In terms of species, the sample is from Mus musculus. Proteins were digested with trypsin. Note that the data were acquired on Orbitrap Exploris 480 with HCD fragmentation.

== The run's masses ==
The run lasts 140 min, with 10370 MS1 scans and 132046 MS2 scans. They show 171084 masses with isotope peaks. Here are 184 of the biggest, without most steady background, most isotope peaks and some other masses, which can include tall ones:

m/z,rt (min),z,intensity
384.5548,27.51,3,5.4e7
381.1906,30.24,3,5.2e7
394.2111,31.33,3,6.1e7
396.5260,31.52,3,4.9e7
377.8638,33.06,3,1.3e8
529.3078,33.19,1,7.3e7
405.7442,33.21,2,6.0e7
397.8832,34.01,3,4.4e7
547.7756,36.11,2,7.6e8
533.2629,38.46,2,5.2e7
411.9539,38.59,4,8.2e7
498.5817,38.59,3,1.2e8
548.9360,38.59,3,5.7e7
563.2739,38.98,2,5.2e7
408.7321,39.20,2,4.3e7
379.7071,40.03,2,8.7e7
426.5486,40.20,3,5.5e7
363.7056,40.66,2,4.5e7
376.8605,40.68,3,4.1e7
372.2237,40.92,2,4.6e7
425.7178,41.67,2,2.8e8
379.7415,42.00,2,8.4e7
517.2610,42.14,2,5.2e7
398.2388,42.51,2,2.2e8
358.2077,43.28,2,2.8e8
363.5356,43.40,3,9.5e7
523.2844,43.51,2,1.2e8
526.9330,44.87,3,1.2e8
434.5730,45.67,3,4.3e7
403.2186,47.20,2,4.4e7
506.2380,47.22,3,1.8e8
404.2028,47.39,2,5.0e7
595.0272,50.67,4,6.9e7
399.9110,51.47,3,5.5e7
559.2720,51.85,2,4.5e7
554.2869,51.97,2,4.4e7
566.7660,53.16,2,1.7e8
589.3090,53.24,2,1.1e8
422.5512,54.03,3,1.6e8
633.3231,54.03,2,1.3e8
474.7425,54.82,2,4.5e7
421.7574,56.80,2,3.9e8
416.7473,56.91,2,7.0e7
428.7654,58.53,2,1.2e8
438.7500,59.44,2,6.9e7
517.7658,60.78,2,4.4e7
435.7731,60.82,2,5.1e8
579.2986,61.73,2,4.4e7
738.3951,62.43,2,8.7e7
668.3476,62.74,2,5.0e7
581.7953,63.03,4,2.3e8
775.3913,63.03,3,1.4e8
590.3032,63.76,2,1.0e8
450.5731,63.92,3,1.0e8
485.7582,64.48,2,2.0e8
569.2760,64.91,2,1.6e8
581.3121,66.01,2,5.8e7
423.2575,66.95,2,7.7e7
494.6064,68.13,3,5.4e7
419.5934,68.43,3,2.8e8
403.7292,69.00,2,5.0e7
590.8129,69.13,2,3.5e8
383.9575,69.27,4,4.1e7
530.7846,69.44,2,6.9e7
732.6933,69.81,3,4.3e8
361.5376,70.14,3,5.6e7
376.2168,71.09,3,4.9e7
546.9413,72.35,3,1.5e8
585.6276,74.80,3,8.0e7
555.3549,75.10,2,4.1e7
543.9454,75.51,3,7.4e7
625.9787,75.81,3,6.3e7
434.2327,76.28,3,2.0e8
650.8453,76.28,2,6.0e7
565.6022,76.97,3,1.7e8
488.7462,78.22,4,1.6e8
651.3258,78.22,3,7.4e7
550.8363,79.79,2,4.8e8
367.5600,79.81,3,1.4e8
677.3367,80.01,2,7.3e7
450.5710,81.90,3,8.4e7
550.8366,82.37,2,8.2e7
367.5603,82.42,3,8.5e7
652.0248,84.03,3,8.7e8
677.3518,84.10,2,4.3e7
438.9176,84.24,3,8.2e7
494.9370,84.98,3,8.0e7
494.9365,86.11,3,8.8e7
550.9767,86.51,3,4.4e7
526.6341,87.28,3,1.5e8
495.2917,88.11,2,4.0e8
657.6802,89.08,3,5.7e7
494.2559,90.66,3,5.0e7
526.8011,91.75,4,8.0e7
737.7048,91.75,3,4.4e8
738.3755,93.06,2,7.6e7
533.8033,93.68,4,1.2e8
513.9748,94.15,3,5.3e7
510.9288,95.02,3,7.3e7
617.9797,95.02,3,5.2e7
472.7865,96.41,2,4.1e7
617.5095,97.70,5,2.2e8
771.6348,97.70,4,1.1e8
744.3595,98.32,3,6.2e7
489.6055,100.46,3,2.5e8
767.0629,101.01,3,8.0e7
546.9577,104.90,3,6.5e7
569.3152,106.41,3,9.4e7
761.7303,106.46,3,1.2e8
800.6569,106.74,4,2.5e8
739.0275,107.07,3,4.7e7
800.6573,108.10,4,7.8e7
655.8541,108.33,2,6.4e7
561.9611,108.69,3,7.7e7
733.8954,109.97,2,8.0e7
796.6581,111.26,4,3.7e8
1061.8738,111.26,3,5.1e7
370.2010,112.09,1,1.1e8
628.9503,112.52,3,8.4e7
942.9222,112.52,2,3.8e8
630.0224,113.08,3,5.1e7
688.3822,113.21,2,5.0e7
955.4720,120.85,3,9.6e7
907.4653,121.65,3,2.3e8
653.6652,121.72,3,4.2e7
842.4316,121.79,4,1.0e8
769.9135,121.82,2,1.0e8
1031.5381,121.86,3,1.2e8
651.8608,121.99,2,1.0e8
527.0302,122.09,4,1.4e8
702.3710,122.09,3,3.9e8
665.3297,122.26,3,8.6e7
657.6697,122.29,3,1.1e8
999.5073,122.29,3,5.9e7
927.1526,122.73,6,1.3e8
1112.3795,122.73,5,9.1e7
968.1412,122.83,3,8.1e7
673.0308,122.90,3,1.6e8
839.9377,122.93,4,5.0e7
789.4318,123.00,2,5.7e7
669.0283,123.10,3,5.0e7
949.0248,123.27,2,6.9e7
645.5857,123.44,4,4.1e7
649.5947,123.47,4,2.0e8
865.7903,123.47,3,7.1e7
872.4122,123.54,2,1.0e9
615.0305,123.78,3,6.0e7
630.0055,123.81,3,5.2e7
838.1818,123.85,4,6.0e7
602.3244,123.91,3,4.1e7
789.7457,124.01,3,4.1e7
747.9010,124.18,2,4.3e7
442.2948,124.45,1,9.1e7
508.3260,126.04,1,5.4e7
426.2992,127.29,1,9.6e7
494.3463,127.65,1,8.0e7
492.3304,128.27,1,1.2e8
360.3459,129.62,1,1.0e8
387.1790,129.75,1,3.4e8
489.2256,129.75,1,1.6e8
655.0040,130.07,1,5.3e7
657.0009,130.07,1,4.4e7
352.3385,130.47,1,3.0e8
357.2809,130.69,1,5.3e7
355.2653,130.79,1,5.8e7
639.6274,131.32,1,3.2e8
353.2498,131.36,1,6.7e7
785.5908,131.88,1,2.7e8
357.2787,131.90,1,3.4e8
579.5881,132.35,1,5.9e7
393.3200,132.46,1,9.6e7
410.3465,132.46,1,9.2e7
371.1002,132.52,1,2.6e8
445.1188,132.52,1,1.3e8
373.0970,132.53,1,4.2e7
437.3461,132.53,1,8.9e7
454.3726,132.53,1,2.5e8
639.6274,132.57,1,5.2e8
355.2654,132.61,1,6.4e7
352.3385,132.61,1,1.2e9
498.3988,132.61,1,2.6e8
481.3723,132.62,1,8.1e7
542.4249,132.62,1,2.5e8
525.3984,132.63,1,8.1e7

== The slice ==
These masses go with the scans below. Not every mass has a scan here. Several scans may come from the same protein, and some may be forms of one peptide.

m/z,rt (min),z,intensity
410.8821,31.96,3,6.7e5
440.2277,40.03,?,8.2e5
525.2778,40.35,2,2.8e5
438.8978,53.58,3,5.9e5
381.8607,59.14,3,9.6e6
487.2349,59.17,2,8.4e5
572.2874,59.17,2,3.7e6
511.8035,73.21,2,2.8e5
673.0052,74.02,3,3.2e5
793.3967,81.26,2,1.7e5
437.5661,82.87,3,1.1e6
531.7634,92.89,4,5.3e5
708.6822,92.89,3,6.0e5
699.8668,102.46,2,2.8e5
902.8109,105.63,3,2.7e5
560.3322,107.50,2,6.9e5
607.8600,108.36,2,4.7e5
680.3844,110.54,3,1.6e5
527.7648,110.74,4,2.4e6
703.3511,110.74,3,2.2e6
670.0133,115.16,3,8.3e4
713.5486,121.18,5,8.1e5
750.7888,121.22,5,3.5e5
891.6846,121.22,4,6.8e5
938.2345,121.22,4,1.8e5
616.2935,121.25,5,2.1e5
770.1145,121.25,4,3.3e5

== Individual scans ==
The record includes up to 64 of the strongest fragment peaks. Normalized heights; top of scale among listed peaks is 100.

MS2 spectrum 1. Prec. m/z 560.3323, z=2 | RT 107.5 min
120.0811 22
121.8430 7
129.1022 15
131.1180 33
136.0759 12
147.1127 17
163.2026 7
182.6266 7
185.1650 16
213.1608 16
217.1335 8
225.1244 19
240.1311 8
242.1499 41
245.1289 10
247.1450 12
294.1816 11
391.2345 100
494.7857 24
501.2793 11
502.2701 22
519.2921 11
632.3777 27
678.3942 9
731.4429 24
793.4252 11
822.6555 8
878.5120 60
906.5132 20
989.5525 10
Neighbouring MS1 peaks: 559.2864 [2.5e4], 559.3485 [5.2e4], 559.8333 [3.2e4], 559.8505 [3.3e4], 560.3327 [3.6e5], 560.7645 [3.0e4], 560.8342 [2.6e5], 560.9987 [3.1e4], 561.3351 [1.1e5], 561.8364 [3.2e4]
Fragment matches:
* 147.1127 = y1 +K
* 294.1816 = y2 +F
* 391.2345 = y3 +P
* 519.2921 = y4 +Q
* 632.3777 = y5 +L
* 731.4429 = y6 +V
* 878.5120 = y7 +F
* 242.1499 = b2 +IQ
* 129.1022 = y1-H2O
* 501.2793 = y4-H2O
* 502.2701 = y4-NH3
* 989.5525 = y8-NH3
* 225.1244 = b2-NH3
* 185.1650 = internal-VL-CO
* 213.1608 = internal-VL
* 217.1335 = internal-PF-CO
* 245.1289 = internal-PF
* 247.1450 = internal-FV
* 120.0811 = imm F
Best candidate: IQFVLQPFK
Assignment confidence: almost certain
Protein: TRAF-interacting protein with FHA domain-containing protein A (Tifa, Q793I8)

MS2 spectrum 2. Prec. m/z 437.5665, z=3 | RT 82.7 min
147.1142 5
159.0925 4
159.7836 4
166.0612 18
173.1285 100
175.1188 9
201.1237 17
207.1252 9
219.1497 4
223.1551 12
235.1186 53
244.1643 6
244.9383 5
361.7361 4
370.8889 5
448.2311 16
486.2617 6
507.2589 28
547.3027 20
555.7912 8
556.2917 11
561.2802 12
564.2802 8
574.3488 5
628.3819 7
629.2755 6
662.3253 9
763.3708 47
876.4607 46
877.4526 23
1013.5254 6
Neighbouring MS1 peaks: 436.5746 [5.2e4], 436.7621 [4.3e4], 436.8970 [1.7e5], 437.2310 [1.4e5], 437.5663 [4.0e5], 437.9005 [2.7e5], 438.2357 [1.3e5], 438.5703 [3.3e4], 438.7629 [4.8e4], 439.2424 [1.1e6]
Fragment matches:
* 175.1188 = y1 +R
* 448.2311 = y3 +SW
* 547.3027 = y4 +V
* 662.3253 = y5 +D
* 763.3708 = y6 +T
* 876.4607 = y7 +I
* 1013.5254 = y8 +H
* 507.2589 = y8^2
* 555.7912 = y9^2 +P
* 201.1237 = b2 +SL
* 173.1285 = a2
* 207.1252 = internal-PH-CO
* 235.1186 = internal-PH
* 564.2802 = internal-PHITD
* 159.0925 = imm W
* 556.2917 = y9^2 iso1
Best candidate: SLPHITDVSWR
Assignment confidence: almost certain
Protein: COMM domain-containing protein 3 (Commd3, Q63829)

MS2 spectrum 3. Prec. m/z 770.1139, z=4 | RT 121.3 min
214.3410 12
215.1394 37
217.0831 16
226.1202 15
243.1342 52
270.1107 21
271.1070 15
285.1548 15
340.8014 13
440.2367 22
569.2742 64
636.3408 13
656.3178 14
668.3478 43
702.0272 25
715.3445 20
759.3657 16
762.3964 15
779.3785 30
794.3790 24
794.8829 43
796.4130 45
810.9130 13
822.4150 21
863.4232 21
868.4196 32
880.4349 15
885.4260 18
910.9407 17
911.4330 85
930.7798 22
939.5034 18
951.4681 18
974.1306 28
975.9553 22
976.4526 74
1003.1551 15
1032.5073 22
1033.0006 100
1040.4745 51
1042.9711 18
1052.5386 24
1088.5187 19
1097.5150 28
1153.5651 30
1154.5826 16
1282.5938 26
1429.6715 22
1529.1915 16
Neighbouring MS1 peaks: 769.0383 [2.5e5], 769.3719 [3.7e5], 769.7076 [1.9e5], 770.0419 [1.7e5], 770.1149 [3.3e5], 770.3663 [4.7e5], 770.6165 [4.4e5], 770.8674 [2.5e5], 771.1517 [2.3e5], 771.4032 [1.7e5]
Fragment matches:
* 440.2367 = y3 +QHR
* 569.2742 = y4 +E
* 668.3478 = y5 +V
* 796.4130 = y6 +Q
* 911.4330 = y7 +D
* 1040.4745 = y8 +E
* 1153.5651 = y9 +L
* 1282.5938 = y10 +E
* 1429.6715 = y11 +F
* 715.3445 = y11^2
* 822.4150 = y13^2 +TI
* 863.4232 = y21^3
* 930.7798 = y23^3 +SD
* 779.3785 = y6-NH3
* 270.1107 = b3-H2O
Best candidate: ASESDAEIKDMKETIFELEDQVEQHR
Assignment confidence: highly likely
Protein: Cytospin-B (Specc1, Q5SXY1)

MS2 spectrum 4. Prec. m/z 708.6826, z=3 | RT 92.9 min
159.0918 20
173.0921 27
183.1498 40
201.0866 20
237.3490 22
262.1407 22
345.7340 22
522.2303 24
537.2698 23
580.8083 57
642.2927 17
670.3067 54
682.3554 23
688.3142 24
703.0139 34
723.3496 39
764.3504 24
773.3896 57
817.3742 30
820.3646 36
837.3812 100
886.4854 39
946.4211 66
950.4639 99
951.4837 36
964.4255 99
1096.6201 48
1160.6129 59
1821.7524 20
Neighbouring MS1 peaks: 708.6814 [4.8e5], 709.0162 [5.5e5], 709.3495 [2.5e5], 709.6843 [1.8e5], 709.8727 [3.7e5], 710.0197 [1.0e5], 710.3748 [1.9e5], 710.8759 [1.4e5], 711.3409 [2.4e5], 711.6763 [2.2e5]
Fragment matches:
* 262.1407 = y2 +DK
* 537.2698 = y4 +M(ox)K
* 723.3496 = y5 +W
* 1160.6129 = y9
* 580.8083 = y9^2
* 201.0866 = b2 +EA
* 688.3142 = b6
* 964.4255 = b8 +FE
* 773.3896 = y6-CH4SO
* 820.3646 = y6-NH3
* 1096.6201 = y9-CH4SO
* 670.3067 = b6-H2O
* 817.3742 = b7-H2O
* 946.4211 = b8-H2O
* 173.0921 = a2
* 159.0918 = imm W
Best candidate: EATEKEFEPLLNWM(ox)KDK
Assignment confidence: almost certain
Protein: Endoplasmin (Hsp90b1, P08113)

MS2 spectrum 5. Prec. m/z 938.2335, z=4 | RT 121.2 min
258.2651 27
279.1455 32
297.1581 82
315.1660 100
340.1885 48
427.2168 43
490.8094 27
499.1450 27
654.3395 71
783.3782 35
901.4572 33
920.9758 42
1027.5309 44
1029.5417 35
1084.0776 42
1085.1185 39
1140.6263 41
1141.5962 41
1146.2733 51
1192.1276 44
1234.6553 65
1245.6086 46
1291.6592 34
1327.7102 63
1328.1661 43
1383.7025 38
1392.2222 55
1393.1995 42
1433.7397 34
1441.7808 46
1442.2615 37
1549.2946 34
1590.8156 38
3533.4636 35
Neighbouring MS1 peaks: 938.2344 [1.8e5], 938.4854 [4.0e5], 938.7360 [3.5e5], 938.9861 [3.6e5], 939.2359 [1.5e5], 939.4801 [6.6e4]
Fragment matches:
* 901.4572 = y7
* 1029.5417 = y8 +K
* 1590.8156 = y13
* 920.9758 = y15^2 +HI
* 1027.5309 = y17^2 +NV
* 1084.0776 = y18^2 +L
* 1140.6263 = y19^2 +L
* 1234.6553 = y21^2 +ST
* 1291.6592 = y22^2 +N
* 315.1660 = b3 +NSL
* 654.3395 = b6 +PEL
* 297.1581 = b3-H2O
* 340.1885 = internal-LPE
Best candidate: NSLPELSQVEANSTLLNVHIVFEGEKEFHQNVK
Assignment confidence: highly likely
Protein: Cysteine and histidine-rich domain-containing protein 1 (Chordc1, Q9D1P4)

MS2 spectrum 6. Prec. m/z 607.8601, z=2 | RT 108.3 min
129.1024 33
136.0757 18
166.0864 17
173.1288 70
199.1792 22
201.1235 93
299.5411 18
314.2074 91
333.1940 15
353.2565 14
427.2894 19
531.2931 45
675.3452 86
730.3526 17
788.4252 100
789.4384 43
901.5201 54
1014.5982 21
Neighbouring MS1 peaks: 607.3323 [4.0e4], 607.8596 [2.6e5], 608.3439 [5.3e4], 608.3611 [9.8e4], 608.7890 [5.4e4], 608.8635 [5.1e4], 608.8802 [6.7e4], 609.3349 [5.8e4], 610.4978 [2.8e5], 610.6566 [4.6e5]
Fragment matches:
* 333.1940 = y2 +WK
* 531.2931 = y4 +PT
* 675.3452 = y6 +GS
* 788.4252 = y7 +I
* 901.5201 = y8 +L
* 1014.5982 = y9 +L
* 201.1235 = b2 +SL
* 314.2074 = b3 +L
* 427.2894 = b4 +L
* 129.1024 = y1-H2O
* 173.1288 = a2
Best candidate: SLLLIGSPTWK
Assignment confidence: almost certain
Protein: Phosphatidylinositol-glycan-specific phospholipase D (Gpld1, O70362)

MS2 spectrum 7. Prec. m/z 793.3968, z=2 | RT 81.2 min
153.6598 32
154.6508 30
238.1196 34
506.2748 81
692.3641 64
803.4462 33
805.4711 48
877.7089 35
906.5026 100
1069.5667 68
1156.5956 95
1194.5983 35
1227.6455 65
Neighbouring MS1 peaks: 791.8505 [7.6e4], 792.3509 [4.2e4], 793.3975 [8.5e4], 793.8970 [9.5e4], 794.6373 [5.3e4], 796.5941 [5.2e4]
Fragment matches:
* 506.2748 = y4
* 692.3641 = y6 +SV
* 805.4711 = y7 +L
* 906.5026 = y8 +T
* 1069.5667 = y9 +Y
* 1156.5956 = y10 +S
* 1227.6455 = y11 +A
Best candidate: SSPSASYTLSVPYAR
Assignment confidence: almost certain
Protein: Phosphatidylinositol-glycan-specific phospholipase D (Gpld1, O70362)

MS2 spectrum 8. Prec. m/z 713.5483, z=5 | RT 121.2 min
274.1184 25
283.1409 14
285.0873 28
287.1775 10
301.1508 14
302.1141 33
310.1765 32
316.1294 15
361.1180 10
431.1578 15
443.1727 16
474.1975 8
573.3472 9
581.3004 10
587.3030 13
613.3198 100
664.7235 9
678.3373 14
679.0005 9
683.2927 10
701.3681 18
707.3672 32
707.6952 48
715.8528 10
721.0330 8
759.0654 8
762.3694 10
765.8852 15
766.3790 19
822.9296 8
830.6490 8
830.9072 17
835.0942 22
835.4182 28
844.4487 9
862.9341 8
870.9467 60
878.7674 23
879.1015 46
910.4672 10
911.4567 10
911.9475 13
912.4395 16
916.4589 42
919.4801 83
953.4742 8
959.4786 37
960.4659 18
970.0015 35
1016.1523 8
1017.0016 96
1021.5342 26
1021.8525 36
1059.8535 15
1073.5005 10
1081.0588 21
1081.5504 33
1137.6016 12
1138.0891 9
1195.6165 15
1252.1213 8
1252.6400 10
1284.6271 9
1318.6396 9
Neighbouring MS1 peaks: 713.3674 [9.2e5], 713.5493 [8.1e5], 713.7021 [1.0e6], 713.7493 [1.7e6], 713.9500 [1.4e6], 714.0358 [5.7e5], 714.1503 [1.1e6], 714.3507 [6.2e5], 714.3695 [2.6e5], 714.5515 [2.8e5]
Fragment matches:
* 310.1765 = y2 +YK
* 683.2927 = y5 +EDE
* 911.9475 = y14^2
* 1017.0016 = y16^2 +PI
* 678.3373 = y16^3
* 1081.0588 = y17^2 +K
* 721.0330 = y17^3
* 1137.6016 = y18^2 +I
* 1252.1213 = y20^2 +ND
* 835.0942 = y20^3
* 878.7674 = y21^3 +M
* 916.4589 = y22^3 +L
* 959.4786 = y23^3 +E
* 1059.8535 = y25^3 +DW
* 766.3790 = b12^2
* 912.4395 = b7-H2O
* 862.9341 = b14-NH3^2
* 1318.6396 = b21-NH3^2
* 361.1180 = internal-MND
* 431.1578 = internal-DWE
* 879.1015 = y21^3 iso1
Best candidate: TVWDWELMNDIKPIWQRPSKEVEEDEYK
Assignment confidence: highly likely
Protein: Endoplasmin (Hsp90b1, P08113)

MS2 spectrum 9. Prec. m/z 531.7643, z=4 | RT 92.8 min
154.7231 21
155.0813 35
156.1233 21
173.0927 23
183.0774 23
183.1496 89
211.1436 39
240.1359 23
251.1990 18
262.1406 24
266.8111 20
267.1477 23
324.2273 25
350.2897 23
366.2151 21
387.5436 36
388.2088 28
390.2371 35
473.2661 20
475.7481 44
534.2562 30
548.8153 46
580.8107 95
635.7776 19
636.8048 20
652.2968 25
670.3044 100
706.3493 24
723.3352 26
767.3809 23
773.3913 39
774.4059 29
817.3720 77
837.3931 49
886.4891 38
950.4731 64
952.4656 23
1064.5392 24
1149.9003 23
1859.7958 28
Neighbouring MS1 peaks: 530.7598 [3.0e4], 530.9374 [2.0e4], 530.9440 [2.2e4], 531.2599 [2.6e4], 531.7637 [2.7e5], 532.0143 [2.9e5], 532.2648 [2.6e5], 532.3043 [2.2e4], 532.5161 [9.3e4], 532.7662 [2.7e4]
Fragment matches:
* 262.1406 = y2 +DK
* 390.2371 = y3 +K
* 837.3931 = y6 +NWM(ox)
* 950.4731 = y7 +L
* 475.7481 = y7^2
* 580.8107 = y9^2 +PL
* 387.5436 = y9^3
* 773.3913 = y6-CH4SO
* 548.8153 = y9-CH4SO^2
* 183.0774 = b2-H2O
* 670.3044 = b6-H2O
* 817.3720 = b7-H2O
* 173.0927 = a2
* 183.1496 = internal-PL-CO
* 211.1436 = internal-PL
* 324.2273 = internal-PLL
* 534.2562 = internal-EKEF
Best candidate: EATEKEFEPLLNWM(ox)KDK
Assignment confidence: highly likely
Protein: Endoplasmin (Hsp90b1, P08113)

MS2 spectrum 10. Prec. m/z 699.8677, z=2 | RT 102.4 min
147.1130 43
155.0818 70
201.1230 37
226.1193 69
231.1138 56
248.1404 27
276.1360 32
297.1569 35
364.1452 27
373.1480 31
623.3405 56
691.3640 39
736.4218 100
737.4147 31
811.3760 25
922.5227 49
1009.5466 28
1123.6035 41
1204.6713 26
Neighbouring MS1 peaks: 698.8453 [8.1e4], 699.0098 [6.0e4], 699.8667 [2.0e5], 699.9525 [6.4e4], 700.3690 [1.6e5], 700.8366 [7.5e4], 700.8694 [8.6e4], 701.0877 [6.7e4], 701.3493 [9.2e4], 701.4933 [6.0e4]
Fragment matches:
* 147.1130 = y1 +K
* 623.3405 = y5
* 736.4218 = y6 +L
* 922.5227 = y8 +SV
* 1009.5466 = y9 +S
* 1123.6035 = y10 +N
* 276.1360 = b2 +QF
* 373.1480 = b3-NH3
* 248.1404 = a2
* 691.3640 = precursor-NH3^2
* 201.1230 = internal-LS
Best candidate: QFNSSVLSFEIK
Assignment confidence: almost certain
Protein: TRAF-interacting protein with FHA domain-containing protein A (Tifa, Q793I8)

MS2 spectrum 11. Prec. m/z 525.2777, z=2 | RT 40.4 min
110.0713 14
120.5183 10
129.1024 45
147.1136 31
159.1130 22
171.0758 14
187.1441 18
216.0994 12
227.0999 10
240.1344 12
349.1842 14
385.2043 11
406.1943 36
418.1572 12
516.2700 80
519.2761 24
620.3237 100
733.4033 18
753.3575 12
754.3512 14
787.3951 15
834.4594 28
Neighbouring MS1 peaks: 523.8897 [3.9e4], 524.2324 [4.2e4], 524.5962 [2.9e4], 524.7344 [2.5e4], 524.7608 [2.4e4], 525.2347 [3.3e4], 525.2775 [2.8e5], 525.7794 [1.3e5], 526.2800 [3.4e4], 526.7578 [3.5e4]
Fragment matches:
* 147.1136 = y1 +K
* 406.1943 = y4 +SGD
* 519.2761 = y5 +I
* 620.3237 = y6 +T
* 733.4033 = y7 +I
* 834.4594 = y8 +T
* 216.0994 = b2 +QS
* 129.1024 = y1-H2O
* 516.2700 = precursor-H2O^2
Best candidate: QSTITISGDK
Assignment confidence: almost certain
Protein: Phosphatidylinositol-glycan-specific phospholipase D (Gpld1, O70362)

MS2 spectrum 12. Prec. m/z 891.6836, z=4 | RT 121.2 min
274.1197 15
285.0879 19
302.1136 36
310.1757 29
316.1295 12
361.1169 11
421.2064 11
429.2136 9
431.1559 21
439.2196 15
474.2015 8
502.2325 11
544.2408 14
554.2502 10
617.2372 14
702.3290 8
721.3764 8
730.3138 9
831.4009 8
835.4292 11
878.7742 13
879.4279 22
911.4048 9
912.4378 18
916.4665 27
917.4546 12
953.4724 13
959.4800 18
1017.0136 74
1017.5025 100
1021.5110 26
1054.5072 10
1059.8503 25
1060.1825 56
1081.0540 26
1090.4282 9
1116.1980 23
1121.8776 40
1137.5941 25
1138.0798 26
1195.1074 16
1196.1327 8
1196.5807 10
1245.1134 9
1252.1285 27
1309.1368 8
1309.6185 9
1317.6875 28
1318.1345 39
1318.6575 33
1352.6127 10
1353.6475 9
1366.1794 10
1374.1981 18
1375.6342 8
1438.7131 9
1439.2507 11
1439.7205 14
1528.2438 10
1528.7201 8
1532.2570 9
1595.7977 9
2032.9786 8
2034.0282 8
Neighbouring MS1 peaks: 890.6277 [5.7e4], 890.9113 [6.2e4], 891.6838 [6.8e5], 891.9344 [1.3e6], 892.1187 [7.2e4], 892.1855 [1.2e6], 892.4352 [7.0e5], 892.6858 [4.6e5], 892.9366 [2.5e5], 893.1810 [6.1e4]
Same neutral mass as scan 8, in a different charge state and at about the same time. The peaks in common include scan 8's y16^2, y17^2, y18^2, y20^2, y21^3, y22^3, y23^3 and y25^3.
Fragment matches:
* 310.1757 = y2 +YK
* 439.2196 = y3 +E
* 554.2502 = y4 +D
* 911.4048 = y7 +VEE
* 1352.6127 = y11
* 2032.9786 = y16
* 1017.0136 = y16^2
* 1081.0540 = y17^2 +K
* 1137.5941 = y18^2 +I
* 1195.1074 = y19^2 +D
* 1252.1285 = y20^2 +N
* 878.7742 = y21^3 +M
* 1374.1981 = y22^2 +L
* 916.4665 = y22^3
* 1438.7131 = y23^2 +E
* 959.4800 = y23^3
* 1021.5110 = y24^3 +W
* 1059.8503 = y25^3 +D
* 1121.8776 = y26^3 +W
* 502.2325 = b4
* 421.2064 = y3-H2O
* 1309.1368 = y21-NH3^2
* 912.4378 = b7-H2O
* 1318.6575 = b21-NH3^2
* 274.1197 = internal-WD-CO
* 302.1136 = internal-WD
* 316.1295 = internal-WE
* 361.1169 = internal-MND
* 429.2136 = internal-WEL
* 431.1559 = internal-DWE
* 474.2015 = internal-LMND
* 544.2408 = internal-DWEL
* 617.2372 = internal-WDWE
* 1060.1825 = y25^3 iso1
Best candidate: TVWDWELMNDIKPIWQRPSKEVEEDEYK
Assignment confidence: almost certain
Protein: Endoplasmin (Hsp90b1, P08113)

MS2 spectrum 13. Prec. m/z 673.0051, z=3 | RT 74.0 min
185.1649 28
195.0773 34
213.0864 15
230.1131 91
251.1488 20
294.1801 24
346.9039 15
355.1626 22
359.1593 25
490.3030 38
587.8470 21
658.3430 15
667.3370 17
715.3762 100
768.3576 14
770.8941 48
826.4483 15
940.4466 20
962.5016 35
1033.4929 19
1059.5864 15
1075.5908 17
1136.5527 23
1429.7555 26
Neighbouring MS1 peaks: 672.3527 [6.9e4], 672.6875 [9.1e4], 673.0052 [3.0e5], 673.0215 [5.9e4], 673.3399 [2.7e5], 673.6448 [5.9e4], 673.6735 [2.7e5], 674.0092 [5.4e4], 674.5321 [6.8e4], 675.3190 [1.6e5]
Fragment matches:
* 294.1801 = y2 +FK
* 490.3030 = y4 +PV
* 962.5016 = y8
* 1075.5908 = y9 +I
* 1429.7555 = y12 +PQE
* 715.3762 = y12^2
* 230.1131 = b2 +TQ
* 658.3430 = y11-NH3^2
* 770.8941 = y13-NH3^2
* 213.0864 = b2-NH3
* 667.3370 = precursor-NH3^3
* 251.1488 = internal-IH
* 355.1626 = internal-EQP
Best candidate: TQTEQPQEIHYATPVFK
Assignment confidence: highly likely
Protein: Allergin-1 (Milr1, Q3TB92)

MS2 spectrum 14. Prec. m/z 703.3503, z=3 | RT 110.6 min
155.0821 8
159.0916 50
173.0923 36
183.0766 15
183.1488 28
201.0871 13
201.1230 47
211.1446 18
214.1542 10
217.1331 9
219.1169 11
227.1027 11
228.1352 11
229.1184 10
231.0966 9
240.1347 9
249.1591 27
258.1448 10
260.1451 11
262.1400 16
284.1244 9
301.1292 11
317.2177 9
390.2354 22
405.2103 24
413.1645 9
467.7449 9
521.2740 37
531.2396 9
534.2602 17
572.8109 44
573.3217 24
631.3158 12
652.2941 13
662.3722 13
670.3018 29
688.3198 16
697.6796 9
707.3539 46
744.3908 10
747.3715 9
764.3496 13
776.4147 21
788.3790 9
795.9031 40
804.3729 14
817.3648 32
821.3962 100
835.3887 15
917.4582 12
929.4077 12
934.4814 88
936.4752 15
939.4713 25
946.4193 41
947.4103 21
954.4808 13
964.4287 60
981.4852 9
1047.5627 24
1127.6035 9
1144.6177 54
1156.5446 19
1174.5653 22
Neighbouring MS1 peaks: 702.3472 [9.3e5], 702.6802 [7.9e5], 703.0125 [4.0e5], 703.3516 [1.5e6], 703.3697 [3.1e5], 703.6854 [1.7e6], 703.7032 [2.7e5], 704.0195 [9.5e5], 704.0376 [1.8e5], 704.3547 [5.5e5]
Against scan 4, this peptide measures about 16.00 Da lighter. Recurring here: scan 4's b2, b6, b8 and y2. Shifted by that mass, divided by the ion's charge: that scan's y4 to 521.2740, y5 to 707.3539, y9 to 1144.6177, y9^2 to 572.8109.
Fragment matches:
* 262.1400 = y2 +DK
* 390.2354 = y3 +K
* 521.2740 = y4 +M
* 707.3539 = y5 +W
* 821.3962 = y6 +N
* 934.4814 = y7 +L
* 467.7449 = y7^2
* 1047.5627 = y8 +L
* 1144.6177 = y9 +P
* 572.8109 = y9^2
* 954.4808 = y15^2
* 201.0871 = b2 +EA
* 688.3198 = b6
* 835.3887 = b7 +F
* 964.4287 = b8 +E
* 531.2396 = b9^2 +P
* 1174.5653 = b10 +L
* 804.3729 = y6-NH3
* 917.4582 = y7-NH3
* 1127.6035 = y9-NH3
* 183.0766 = b2-H2O
* 284.1244 = b3-H2O
* 413.1645 = b4-H2O
* 670.3018 = b6-H2O
* 817.3648 = b7-H2O
* 946.4193 = b8-H2O
* 947.4103 = b8-NH3
* 1156.5446 = b10-H2O
* 173.0923 = a2
* 697.6796 = precursor-NH3^3
* 183.1488 = internal-PL-CO
* 211.1446 = internal-PL
* 227.1027 = internal-EP
* 228.1352 = internal-LN
* 231.0966 = internal-TE
* 240.1347 = internal-EK-H2O
* 258.1448 = internal-EK
* 260.1451 = internal-MK
* 301.1292 = internal-NW
* 405.2103 = internal-KEF
* 534.2602 = internal-EKEF
* 159.0916 = imm W
Best candidate: EATEKEFEPLLNWMKDK
Assignment confidence: almost certain
Protein: Endoplasmin (Hsp90b1, P08113)

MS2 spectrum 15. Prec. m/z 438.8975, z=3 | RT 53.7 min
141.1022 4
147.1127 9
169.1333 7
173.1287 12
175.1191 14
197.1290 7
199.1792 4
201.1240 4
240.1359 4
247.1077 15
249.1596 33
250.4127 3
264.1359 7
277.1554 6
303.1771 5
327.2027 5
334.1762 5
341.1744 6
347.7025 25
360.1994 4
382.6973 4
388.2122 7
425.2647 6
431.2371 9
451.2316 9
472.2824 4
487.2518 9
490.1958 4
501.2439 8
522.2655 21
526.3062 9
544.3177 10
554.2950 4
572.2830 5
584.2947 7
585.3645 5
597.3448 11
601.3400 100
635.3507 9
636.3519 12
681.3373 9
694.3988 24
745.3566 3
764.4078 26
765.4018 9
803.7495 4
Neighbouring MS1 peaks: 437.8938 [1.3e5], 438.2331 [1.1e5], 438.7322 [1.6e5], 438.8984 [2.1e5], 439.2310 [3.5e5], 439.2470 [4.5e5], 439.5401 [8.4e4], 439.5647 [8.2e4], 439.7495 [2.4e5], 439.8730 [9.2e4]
Fragment matches:
* 175.1191 = y1 +R
* 425.2647 = y3 +HI
* 526.3062 = y4 +T
* 597.3448 = y5 +A
* 694.3988 = y6 +P
* 347.7025 = y6^2
* 490.1958 = b4-H2O
* 264.1359 = a2
Best candidate: QYESLPATHIR
Assignment confidence: highly likely
Protein: Metastasis-associated protein MTA3 (Mta3, Q924K8)

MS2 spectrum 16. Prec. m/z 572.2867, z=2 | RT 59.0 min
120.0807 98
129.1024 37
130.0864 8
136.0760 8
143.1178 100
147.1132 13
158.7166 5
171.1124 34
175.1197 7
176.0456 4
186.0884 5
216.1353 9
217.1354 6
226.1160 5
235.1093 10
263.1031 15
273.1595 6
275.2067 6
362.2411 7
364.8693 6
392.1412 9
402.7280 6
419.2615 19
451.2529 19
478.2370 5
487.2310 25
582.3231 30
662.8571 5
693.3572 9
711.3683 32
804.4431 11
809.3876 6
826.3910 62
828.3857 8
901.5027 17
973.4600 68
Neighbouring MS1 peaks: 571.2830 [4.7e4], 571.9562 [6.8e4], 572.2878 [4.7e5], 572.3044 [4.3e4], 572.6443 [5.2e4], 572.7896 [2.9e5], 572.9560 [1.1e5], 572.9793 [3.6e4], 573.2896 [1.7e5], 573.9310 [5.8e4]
Fragment matches:
* 147.1132 = y1 +K
* 275.2067 = y2 +K
* 362.2411 = y3 +S
* 419.2615 = y4 +G
* 582.3231 = y5 +Y
* 711.3683 = y6 +E
* 826.3910 = y7 +D
* 973.4600 = y8 +F
* 487.2310 = y8^2
* 171.1124 = b2 +GL
* 129.1024 = y1-H2O
* 130.0864 = y1-NH3
* 693.3572 = y6-H2O
* 143.1178 = a2
* 216.1353 = internal-SK
* 235.1093 = internal-FD-CO
* 263.1031 = internal-FD
* 392.1412 = internal-FDE
* 120.0807 = imm F
* 136.0760 = imm Y
Best candidate: GLFDEYGSKK
Assignment confidence: almost certain
Protein: Endoplasmin (Hsp90b1, P08113)

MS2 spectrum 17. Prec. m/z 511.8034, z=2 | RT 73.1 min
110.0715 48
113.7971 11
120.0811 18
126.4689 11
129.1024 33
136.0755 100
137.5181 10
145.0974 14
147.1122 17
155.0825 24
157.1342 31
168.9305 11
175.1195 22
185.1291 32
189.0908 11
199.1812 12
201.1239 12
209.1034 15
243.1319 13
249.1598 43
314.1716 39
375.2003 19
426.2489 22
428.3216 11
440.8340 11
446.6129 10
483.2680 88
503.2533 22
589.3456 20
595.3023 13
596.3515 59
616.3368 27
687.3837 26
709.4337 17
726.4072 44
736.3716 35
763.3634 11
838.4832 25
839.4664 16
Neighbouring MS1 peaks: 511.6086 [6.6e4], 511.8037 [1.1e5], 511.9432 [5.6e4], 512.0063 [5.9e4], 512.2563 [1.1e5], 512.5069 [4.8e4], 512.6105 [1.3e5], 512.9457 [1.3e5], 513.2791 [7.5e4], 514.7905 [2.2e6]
Fragment matches:
* 175.1195 = y1 +R
* 426.2489 = y4 +PPG
* 483.2680 = y5 +G
* 596.3515 = y6 +L
* 709.4337 = y7 +L
* 838.4832 = y8 +E
* 185.1291 = b2 +LA
* 314.1716 = b3 +E
* 157.1342 = a2
Best candidate: LAELLGPPGR
Assignment confidence: almost certain
Protein: UMP-CMP kinase 2, mitochondrial (Cmpk2, Q3U5Q7)

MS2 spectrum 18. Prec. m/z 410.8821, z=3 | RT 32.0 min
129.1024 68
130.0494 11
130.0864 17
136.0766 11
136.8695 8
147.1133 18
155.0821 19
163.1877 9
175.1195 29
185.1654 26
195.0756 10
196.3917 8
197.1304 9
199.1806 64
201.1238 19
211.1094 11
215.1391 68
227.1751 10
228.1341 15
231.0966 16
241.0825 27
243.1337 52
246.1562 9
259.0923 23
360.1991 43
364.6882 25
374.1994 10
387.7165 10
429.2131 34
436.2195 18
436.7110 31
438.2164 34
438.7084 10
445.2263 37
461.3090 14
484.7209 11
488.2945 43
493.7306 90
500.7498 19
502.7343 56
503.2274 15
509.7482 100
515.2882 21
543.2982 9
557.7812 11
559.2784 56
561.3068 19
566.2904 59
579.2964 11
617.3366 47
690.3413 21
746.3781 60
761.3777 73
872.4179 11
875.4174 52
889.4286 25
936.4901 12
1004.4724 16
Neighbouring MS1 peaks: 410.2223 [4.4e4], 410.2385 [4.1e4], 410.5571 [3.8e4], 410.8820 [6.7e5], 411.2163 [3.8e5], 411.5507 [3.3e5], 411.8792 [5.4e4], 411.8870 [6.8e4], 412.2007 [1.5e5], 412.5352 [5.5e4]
Fragment matches:
* 175.1195 = y1 +R
* 246.1562 = y2 +A
* 360.1991 = y3 +N
* 488.2945 = y4 +K
* 617.3366 = y5 +E
* 746.3781 = y6 +E
* 875.4174 = y7 +E
* 438.2164 = y7^2
* 1004.4724 = y8 +E
* 502.7343 = y8^2
* 559.2784 = y9^2 +L
* 227.1751 = b2 +LL
* 436.2195 = b7^2
* 364.6882 = y6-H2O^2
* 429.2131 = y7-H2O^2
* 493.7306 = y8-H2O^2
* 199.1806 = a2
* 215.1391 = internal-LE-CO
* 231.0966 = internal-EE-CO
* 241.0825 = internal-EE-H2O
* 243.1337 = internal-LE
* 259.0923 = internal-EE
Best candidate: LLEEEEKNAR
Assignment confidence: almost certain
Protein: Cytospin-B (Specc1, Q5SXY1)

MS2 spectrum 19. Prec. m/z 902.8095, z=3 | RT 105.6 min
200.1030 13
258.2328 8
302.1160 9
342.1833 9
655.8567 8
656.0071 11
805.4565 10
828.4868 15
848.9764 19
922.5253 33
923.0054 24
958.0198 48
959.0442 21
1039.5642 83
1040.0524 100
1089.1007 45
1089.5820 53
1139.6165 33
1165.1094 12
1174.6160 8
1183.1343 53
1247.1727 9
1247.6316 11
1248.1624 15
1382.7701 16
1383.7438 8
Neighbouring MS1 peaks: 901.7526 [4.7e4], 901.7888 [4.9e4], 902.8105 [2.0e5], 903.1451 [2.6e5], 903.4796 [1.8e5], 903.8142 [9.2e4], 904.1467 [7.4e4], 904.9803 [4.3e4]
Fragment matches:
* 828.4868 = y8
* 1382.7701 = y14
* 805.4565 = y16^2 +AR
* 848.9764 = y17^2 +S
* 958.0198 = y19^2 +AF
* 1039.5642 = y20^2 +Y
* 1089.1007 = y21^2 +V
* 1139.6165 = y22^2 +T
* 1183.1343 = y23^2 +S
* 1247.1727 = y24^2 +Q
* 342.1833 = b4
* 1174.6160 = y23-NH3^2
* 200.1030 = internal-AQ
Best candidate: AAAQSTVYAFSARPLTGGEPVSLGSLR
Assignment confidence: highly likely
Protein: Glutathione peroxidase 1 (Gpx1, P11352)

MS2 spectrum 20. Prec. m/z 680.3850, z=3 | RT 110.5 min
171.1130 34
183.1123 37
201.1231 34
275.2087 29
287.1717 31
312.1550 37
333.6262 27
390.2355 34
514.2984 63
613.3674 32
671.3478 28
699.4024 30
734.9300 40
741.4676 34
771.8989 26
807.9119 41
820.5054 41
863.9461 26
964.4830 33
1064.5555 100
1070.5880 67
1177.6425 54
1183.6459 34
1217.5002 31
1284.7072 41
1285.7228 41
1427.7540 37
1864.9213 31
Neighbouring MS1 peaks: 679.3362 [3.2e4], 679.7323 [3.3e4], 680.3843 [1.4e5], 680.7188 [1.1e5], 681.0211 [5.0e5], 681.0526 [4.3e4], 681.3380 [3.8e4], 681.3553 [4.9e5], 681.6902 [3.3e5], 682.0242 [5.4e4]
Fragment matches:
* 514.2984 = y4
* 613.3674 = y5 +V
* 741.4676 = y6 +K
* 1070.5880 = y9 +AEE
* 1183.6459 = y10 +L
* 1284.7072 = y11 +T
* 699.4024 = y12^2 +L
* 734.9300 = y13^2 +A
* 201.1231 = b2 +LS
* 183.1123 = b2-H2O
* 312.1550 = b3-H2O
Best candidate: LSEIQALTLAEEKVPLER
Assignment confidence: almost certain
Protein: Protein arginine methyltransferase NDUFAF7, mitochondrial (Ndufaf7, Q9CWG8)

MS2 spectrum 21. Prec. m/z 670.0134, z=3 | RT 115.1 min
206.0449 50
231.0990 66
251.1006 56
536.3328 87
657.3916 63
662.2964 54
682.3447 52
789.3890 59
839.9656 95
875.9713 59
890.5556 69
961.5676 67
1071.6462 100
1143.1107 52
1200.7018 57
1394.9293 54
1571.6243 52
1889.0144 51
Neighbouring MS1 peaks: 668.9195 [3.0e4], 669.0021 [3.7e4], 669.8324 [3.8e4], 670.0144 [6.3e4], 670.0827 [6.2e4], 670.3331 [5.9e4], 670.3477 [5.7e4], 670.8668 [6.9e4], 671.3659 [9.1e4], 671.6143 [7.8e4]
Fragment matches:
* 1071.6462 = y9
* 536.3328 = y9^2
* 1200.7018 = y10 +E
* 657.3916 = y11^2 +L
* 839.9656 = y14^2 +SDY
* 231.0990 = a2
Best candidate: EEASDYLELDTIKNLVR
Assignment confidence: highly likely
Protein: Endoplasmin (Hsp90b1, P08113)

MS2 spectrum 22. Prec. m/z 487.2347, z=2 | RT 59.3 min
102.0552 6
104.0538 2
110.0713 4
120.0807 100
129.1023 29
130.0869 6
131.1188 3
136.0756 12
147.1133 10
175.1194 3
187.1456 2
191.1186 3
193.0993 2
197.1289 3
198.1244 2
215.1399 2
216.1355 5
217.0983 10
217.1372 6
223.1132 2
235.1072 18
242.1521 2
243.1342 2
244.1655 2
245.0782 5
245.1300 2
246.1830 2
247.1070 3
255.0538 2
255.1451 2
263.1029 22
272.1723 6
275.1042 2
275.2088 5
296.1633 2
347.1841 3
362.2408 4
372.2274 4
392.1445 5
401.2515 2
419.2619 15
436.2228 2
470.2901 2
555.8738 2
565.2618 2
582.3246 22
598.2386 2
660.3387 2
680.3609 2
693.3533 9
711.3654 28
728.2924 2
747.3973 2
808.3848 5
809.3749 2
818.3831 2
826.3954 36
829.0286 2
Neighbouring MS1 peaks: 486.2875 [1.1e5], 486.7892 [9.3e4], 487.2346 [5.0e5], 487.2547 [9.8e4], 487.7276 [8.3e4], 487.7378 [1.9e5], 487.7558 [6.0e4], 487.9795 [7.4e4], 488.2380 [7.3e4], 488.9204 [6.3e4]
Compared with scan 16, this peptide measures about 170.10 Da lighter. The two peak together, so the shorter may have broken off the longer in the ion source. Shared peaks include scan 16's y1, y2, y3, y4, y5, y6 and y7.
Fragment matches:
* 147.1133 = y1 +K
* 275.2088 = y2 +K
* 362.2408 = y3 +S
* 419.2619 = y4 +G
* 582.3246 = y5 +Y
* 711.3654 = y6 +E
* 826.3954 = y7 +D
* 263.1029 = b2 +FD
* 392.1445 = b3 +E
* 129.1023 = y1-H2O
* 130.0869 = y1-NH3
* 401.2515 = y4-H2O
* 693.3533 = y6-H2O
* 347.1841 = y6-H2O^2
* 808.3848 = y7-H2O
* 809.3749 = y7-NH3
* 235.1072 = a2
* 198.1244 = internal-SK-H2O
* 216.1355 = internal-SK
* 245.0782 = internal-DE
* 436.2228 = internal-YGSK
* 102.0552 = imm E
* 120.0807 = imm F
* 136.0756 = imm Y
Best candidate: FDEYGSKK
Assignment confidence: almost certain
Protein: Endoplasmin (Hsp90b1, P08113)

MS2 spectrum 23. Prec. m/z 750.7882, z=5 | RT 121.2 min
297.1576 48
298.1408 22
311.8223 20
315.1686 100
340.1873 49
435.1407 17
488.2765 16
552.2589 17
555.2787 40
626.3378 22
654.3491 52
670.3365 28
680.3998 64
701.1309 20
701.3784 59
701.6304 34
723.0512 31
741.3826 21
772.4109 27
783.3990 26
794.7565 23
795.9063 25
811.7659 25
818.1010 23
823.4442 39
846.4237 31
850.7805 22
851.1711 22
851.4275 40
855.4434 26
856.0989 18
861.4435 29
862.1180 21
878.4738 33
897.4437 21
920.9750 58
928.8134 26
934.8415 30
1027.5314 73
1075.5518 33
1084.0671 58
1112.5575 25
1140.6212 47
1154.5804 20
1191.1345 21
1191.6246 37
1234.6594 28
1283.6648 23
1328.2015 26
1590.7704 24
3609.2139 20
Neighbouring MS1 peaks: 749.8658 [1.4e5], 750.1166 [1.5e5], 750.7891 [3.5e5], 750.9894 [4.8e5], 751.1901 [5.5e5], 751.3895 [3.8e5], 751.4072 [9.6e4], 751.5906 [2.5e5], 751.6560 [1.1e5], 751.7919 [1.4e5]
The same neutral mass as scan 5, in a different charge state and at about the same time. The peaks in common include that scan's b3, b6, y15^2, y17^2, y18^2, y19^2 and y21^2.
Fragment matches:
* 488.2765 = y4
* 772.4109 = y6 +FH
* 1590.7704 = y13
* 795.9063 = y13^2
* 920.9750 = y15^2 +HI
* 1027.5314 = y17^2 +NV
* 1084.0671 = y18^2 +L
* 723.0512 = y18^3
* 1140.6212 = y19^2 +L
* 1191.1345 = y20^2 +T
* 1234.6594 = y21^2 +S
* 823.4442 = y21^3
* 861.4435 = y22^3 +N
* 315.1686 = b3 +NSL
* 654.3491 = b6 +PEL
* 741.3826 = b7 +S
* 1075.5518 = y18-NH3^2
* 297.1576 = b3-H2O
* 298.1408 = b3-NH3
* 851.4275 = b8-H2O
* 340.1873 = internal-LPE
* 555.2787 = internal-PELSQ
Best candidate: NSLPELSQVEANSTLLNVHIVFEGEKEFHQNVK
Assignment confidence: highly likely
Protein: Cysteine and histidine-rich domain-containing protein 1 (Chordc1, Q9D1P4)

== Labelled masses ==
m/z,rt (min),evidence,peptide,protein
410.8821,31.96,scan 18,LLEEEEKNAR,Specc1
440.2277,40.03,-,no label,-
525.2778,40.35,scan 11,QSTITISGDK,Gpld1
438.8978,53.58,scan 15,QYESLPATHIR,Mta3
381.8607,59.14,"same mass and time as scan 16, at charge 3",GLFDEYGSKK,Hsp90b1
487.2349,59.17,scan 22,FDEYGSKK,Hsp90b1
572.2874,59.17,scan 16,GLFDEYGSKK,Hsp90b1
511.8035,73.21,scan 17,LAELLGPPGR,Cmpk2
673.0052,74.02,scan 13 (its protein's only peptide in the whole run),TQTEQPQEIHYATPVFK,Milr1 (rests on one peptide)
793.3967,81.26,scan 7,SSPSASYTLSVPYAR,Gpld1
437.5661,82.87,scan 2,SLPHITDVSWR,Commd3
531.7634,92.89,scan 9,EATEKEFEPLLNWM(ox)KDK,Hsp90b1
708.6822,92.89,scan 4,EATEKEFEPLLNWM(ox)KDK,Hsp90b1
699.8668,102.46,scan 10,QFNSSVLSFEIK,Tifa
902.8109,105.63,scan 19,AAAQSTVYAFSARPLTGGEPVSLGSLR,Gpx1
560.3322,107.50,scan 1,IQFVLQPFK,Tifa
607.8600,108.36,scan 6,SLLLIGSPTWK,Gpld1
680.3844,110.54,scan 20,LSEIQALTLAEEKVPLER,Ndufaf7
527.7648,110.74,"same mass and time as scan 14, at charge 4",EATEKEFEPLLNWMKDK,Hsp90b1
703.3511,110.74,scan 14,EATEKEFEPLLNWMKDK,Hsp90b1
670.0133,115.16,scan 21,EEASDYLELDTIKNLVR,Hsp90b1
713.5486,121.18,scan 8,TVWDWELMNDIKPIWQRPSKEVEEDEYK,Hsp90b1
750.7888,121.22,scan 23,NSLPELSQVEANSTLLNVHIVFEGEKEFHQNVK,Chordc1
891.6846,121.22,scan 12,TVWDWELMNDIKPIWQRPSKEVEEDEYK,Hsp90b1
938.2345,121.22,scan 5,NSLPELSQVEANSTLLNVHIVFEGEKEFHQNVK,Chordc1
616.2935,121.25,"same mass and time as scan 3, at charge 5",ASESDAEIKDMKETIFELEDQVEQHR,Specc1
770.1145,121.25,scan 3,ASESDAEIKDMKETIFELEDQVEQHR,Specc1

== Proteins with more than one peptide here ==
- Scans 1 and 10: 2 peptides of TRAF-interacting protein with FHA domain-containing protein A (Tifa, Q793I8). These scans cover residues 68-88 of its 184 residues.
- Scans 3 and 18: 2 peptides of Cytospin-B (Specc1, Q5SXY1). These scans cover residues 651-676 and 753-762 of its 1067 residues.
- Scans 4, 8, 9, 12, 14, 16, 21 and 22: 5 peptides of Endoplasmin (Hsp90b1, P08113). These scans cover residues 253-269, 329-356, 396-405 and 609-625 of its 802 residues.
- Scans 6, 7 and 11: 3 peptides of Phosphatidylinositol-glycan-specific phospholipase D (Gpld1, O70362). These scans cover residues 363-377, 588-598 and 629-638 of its 837 residues.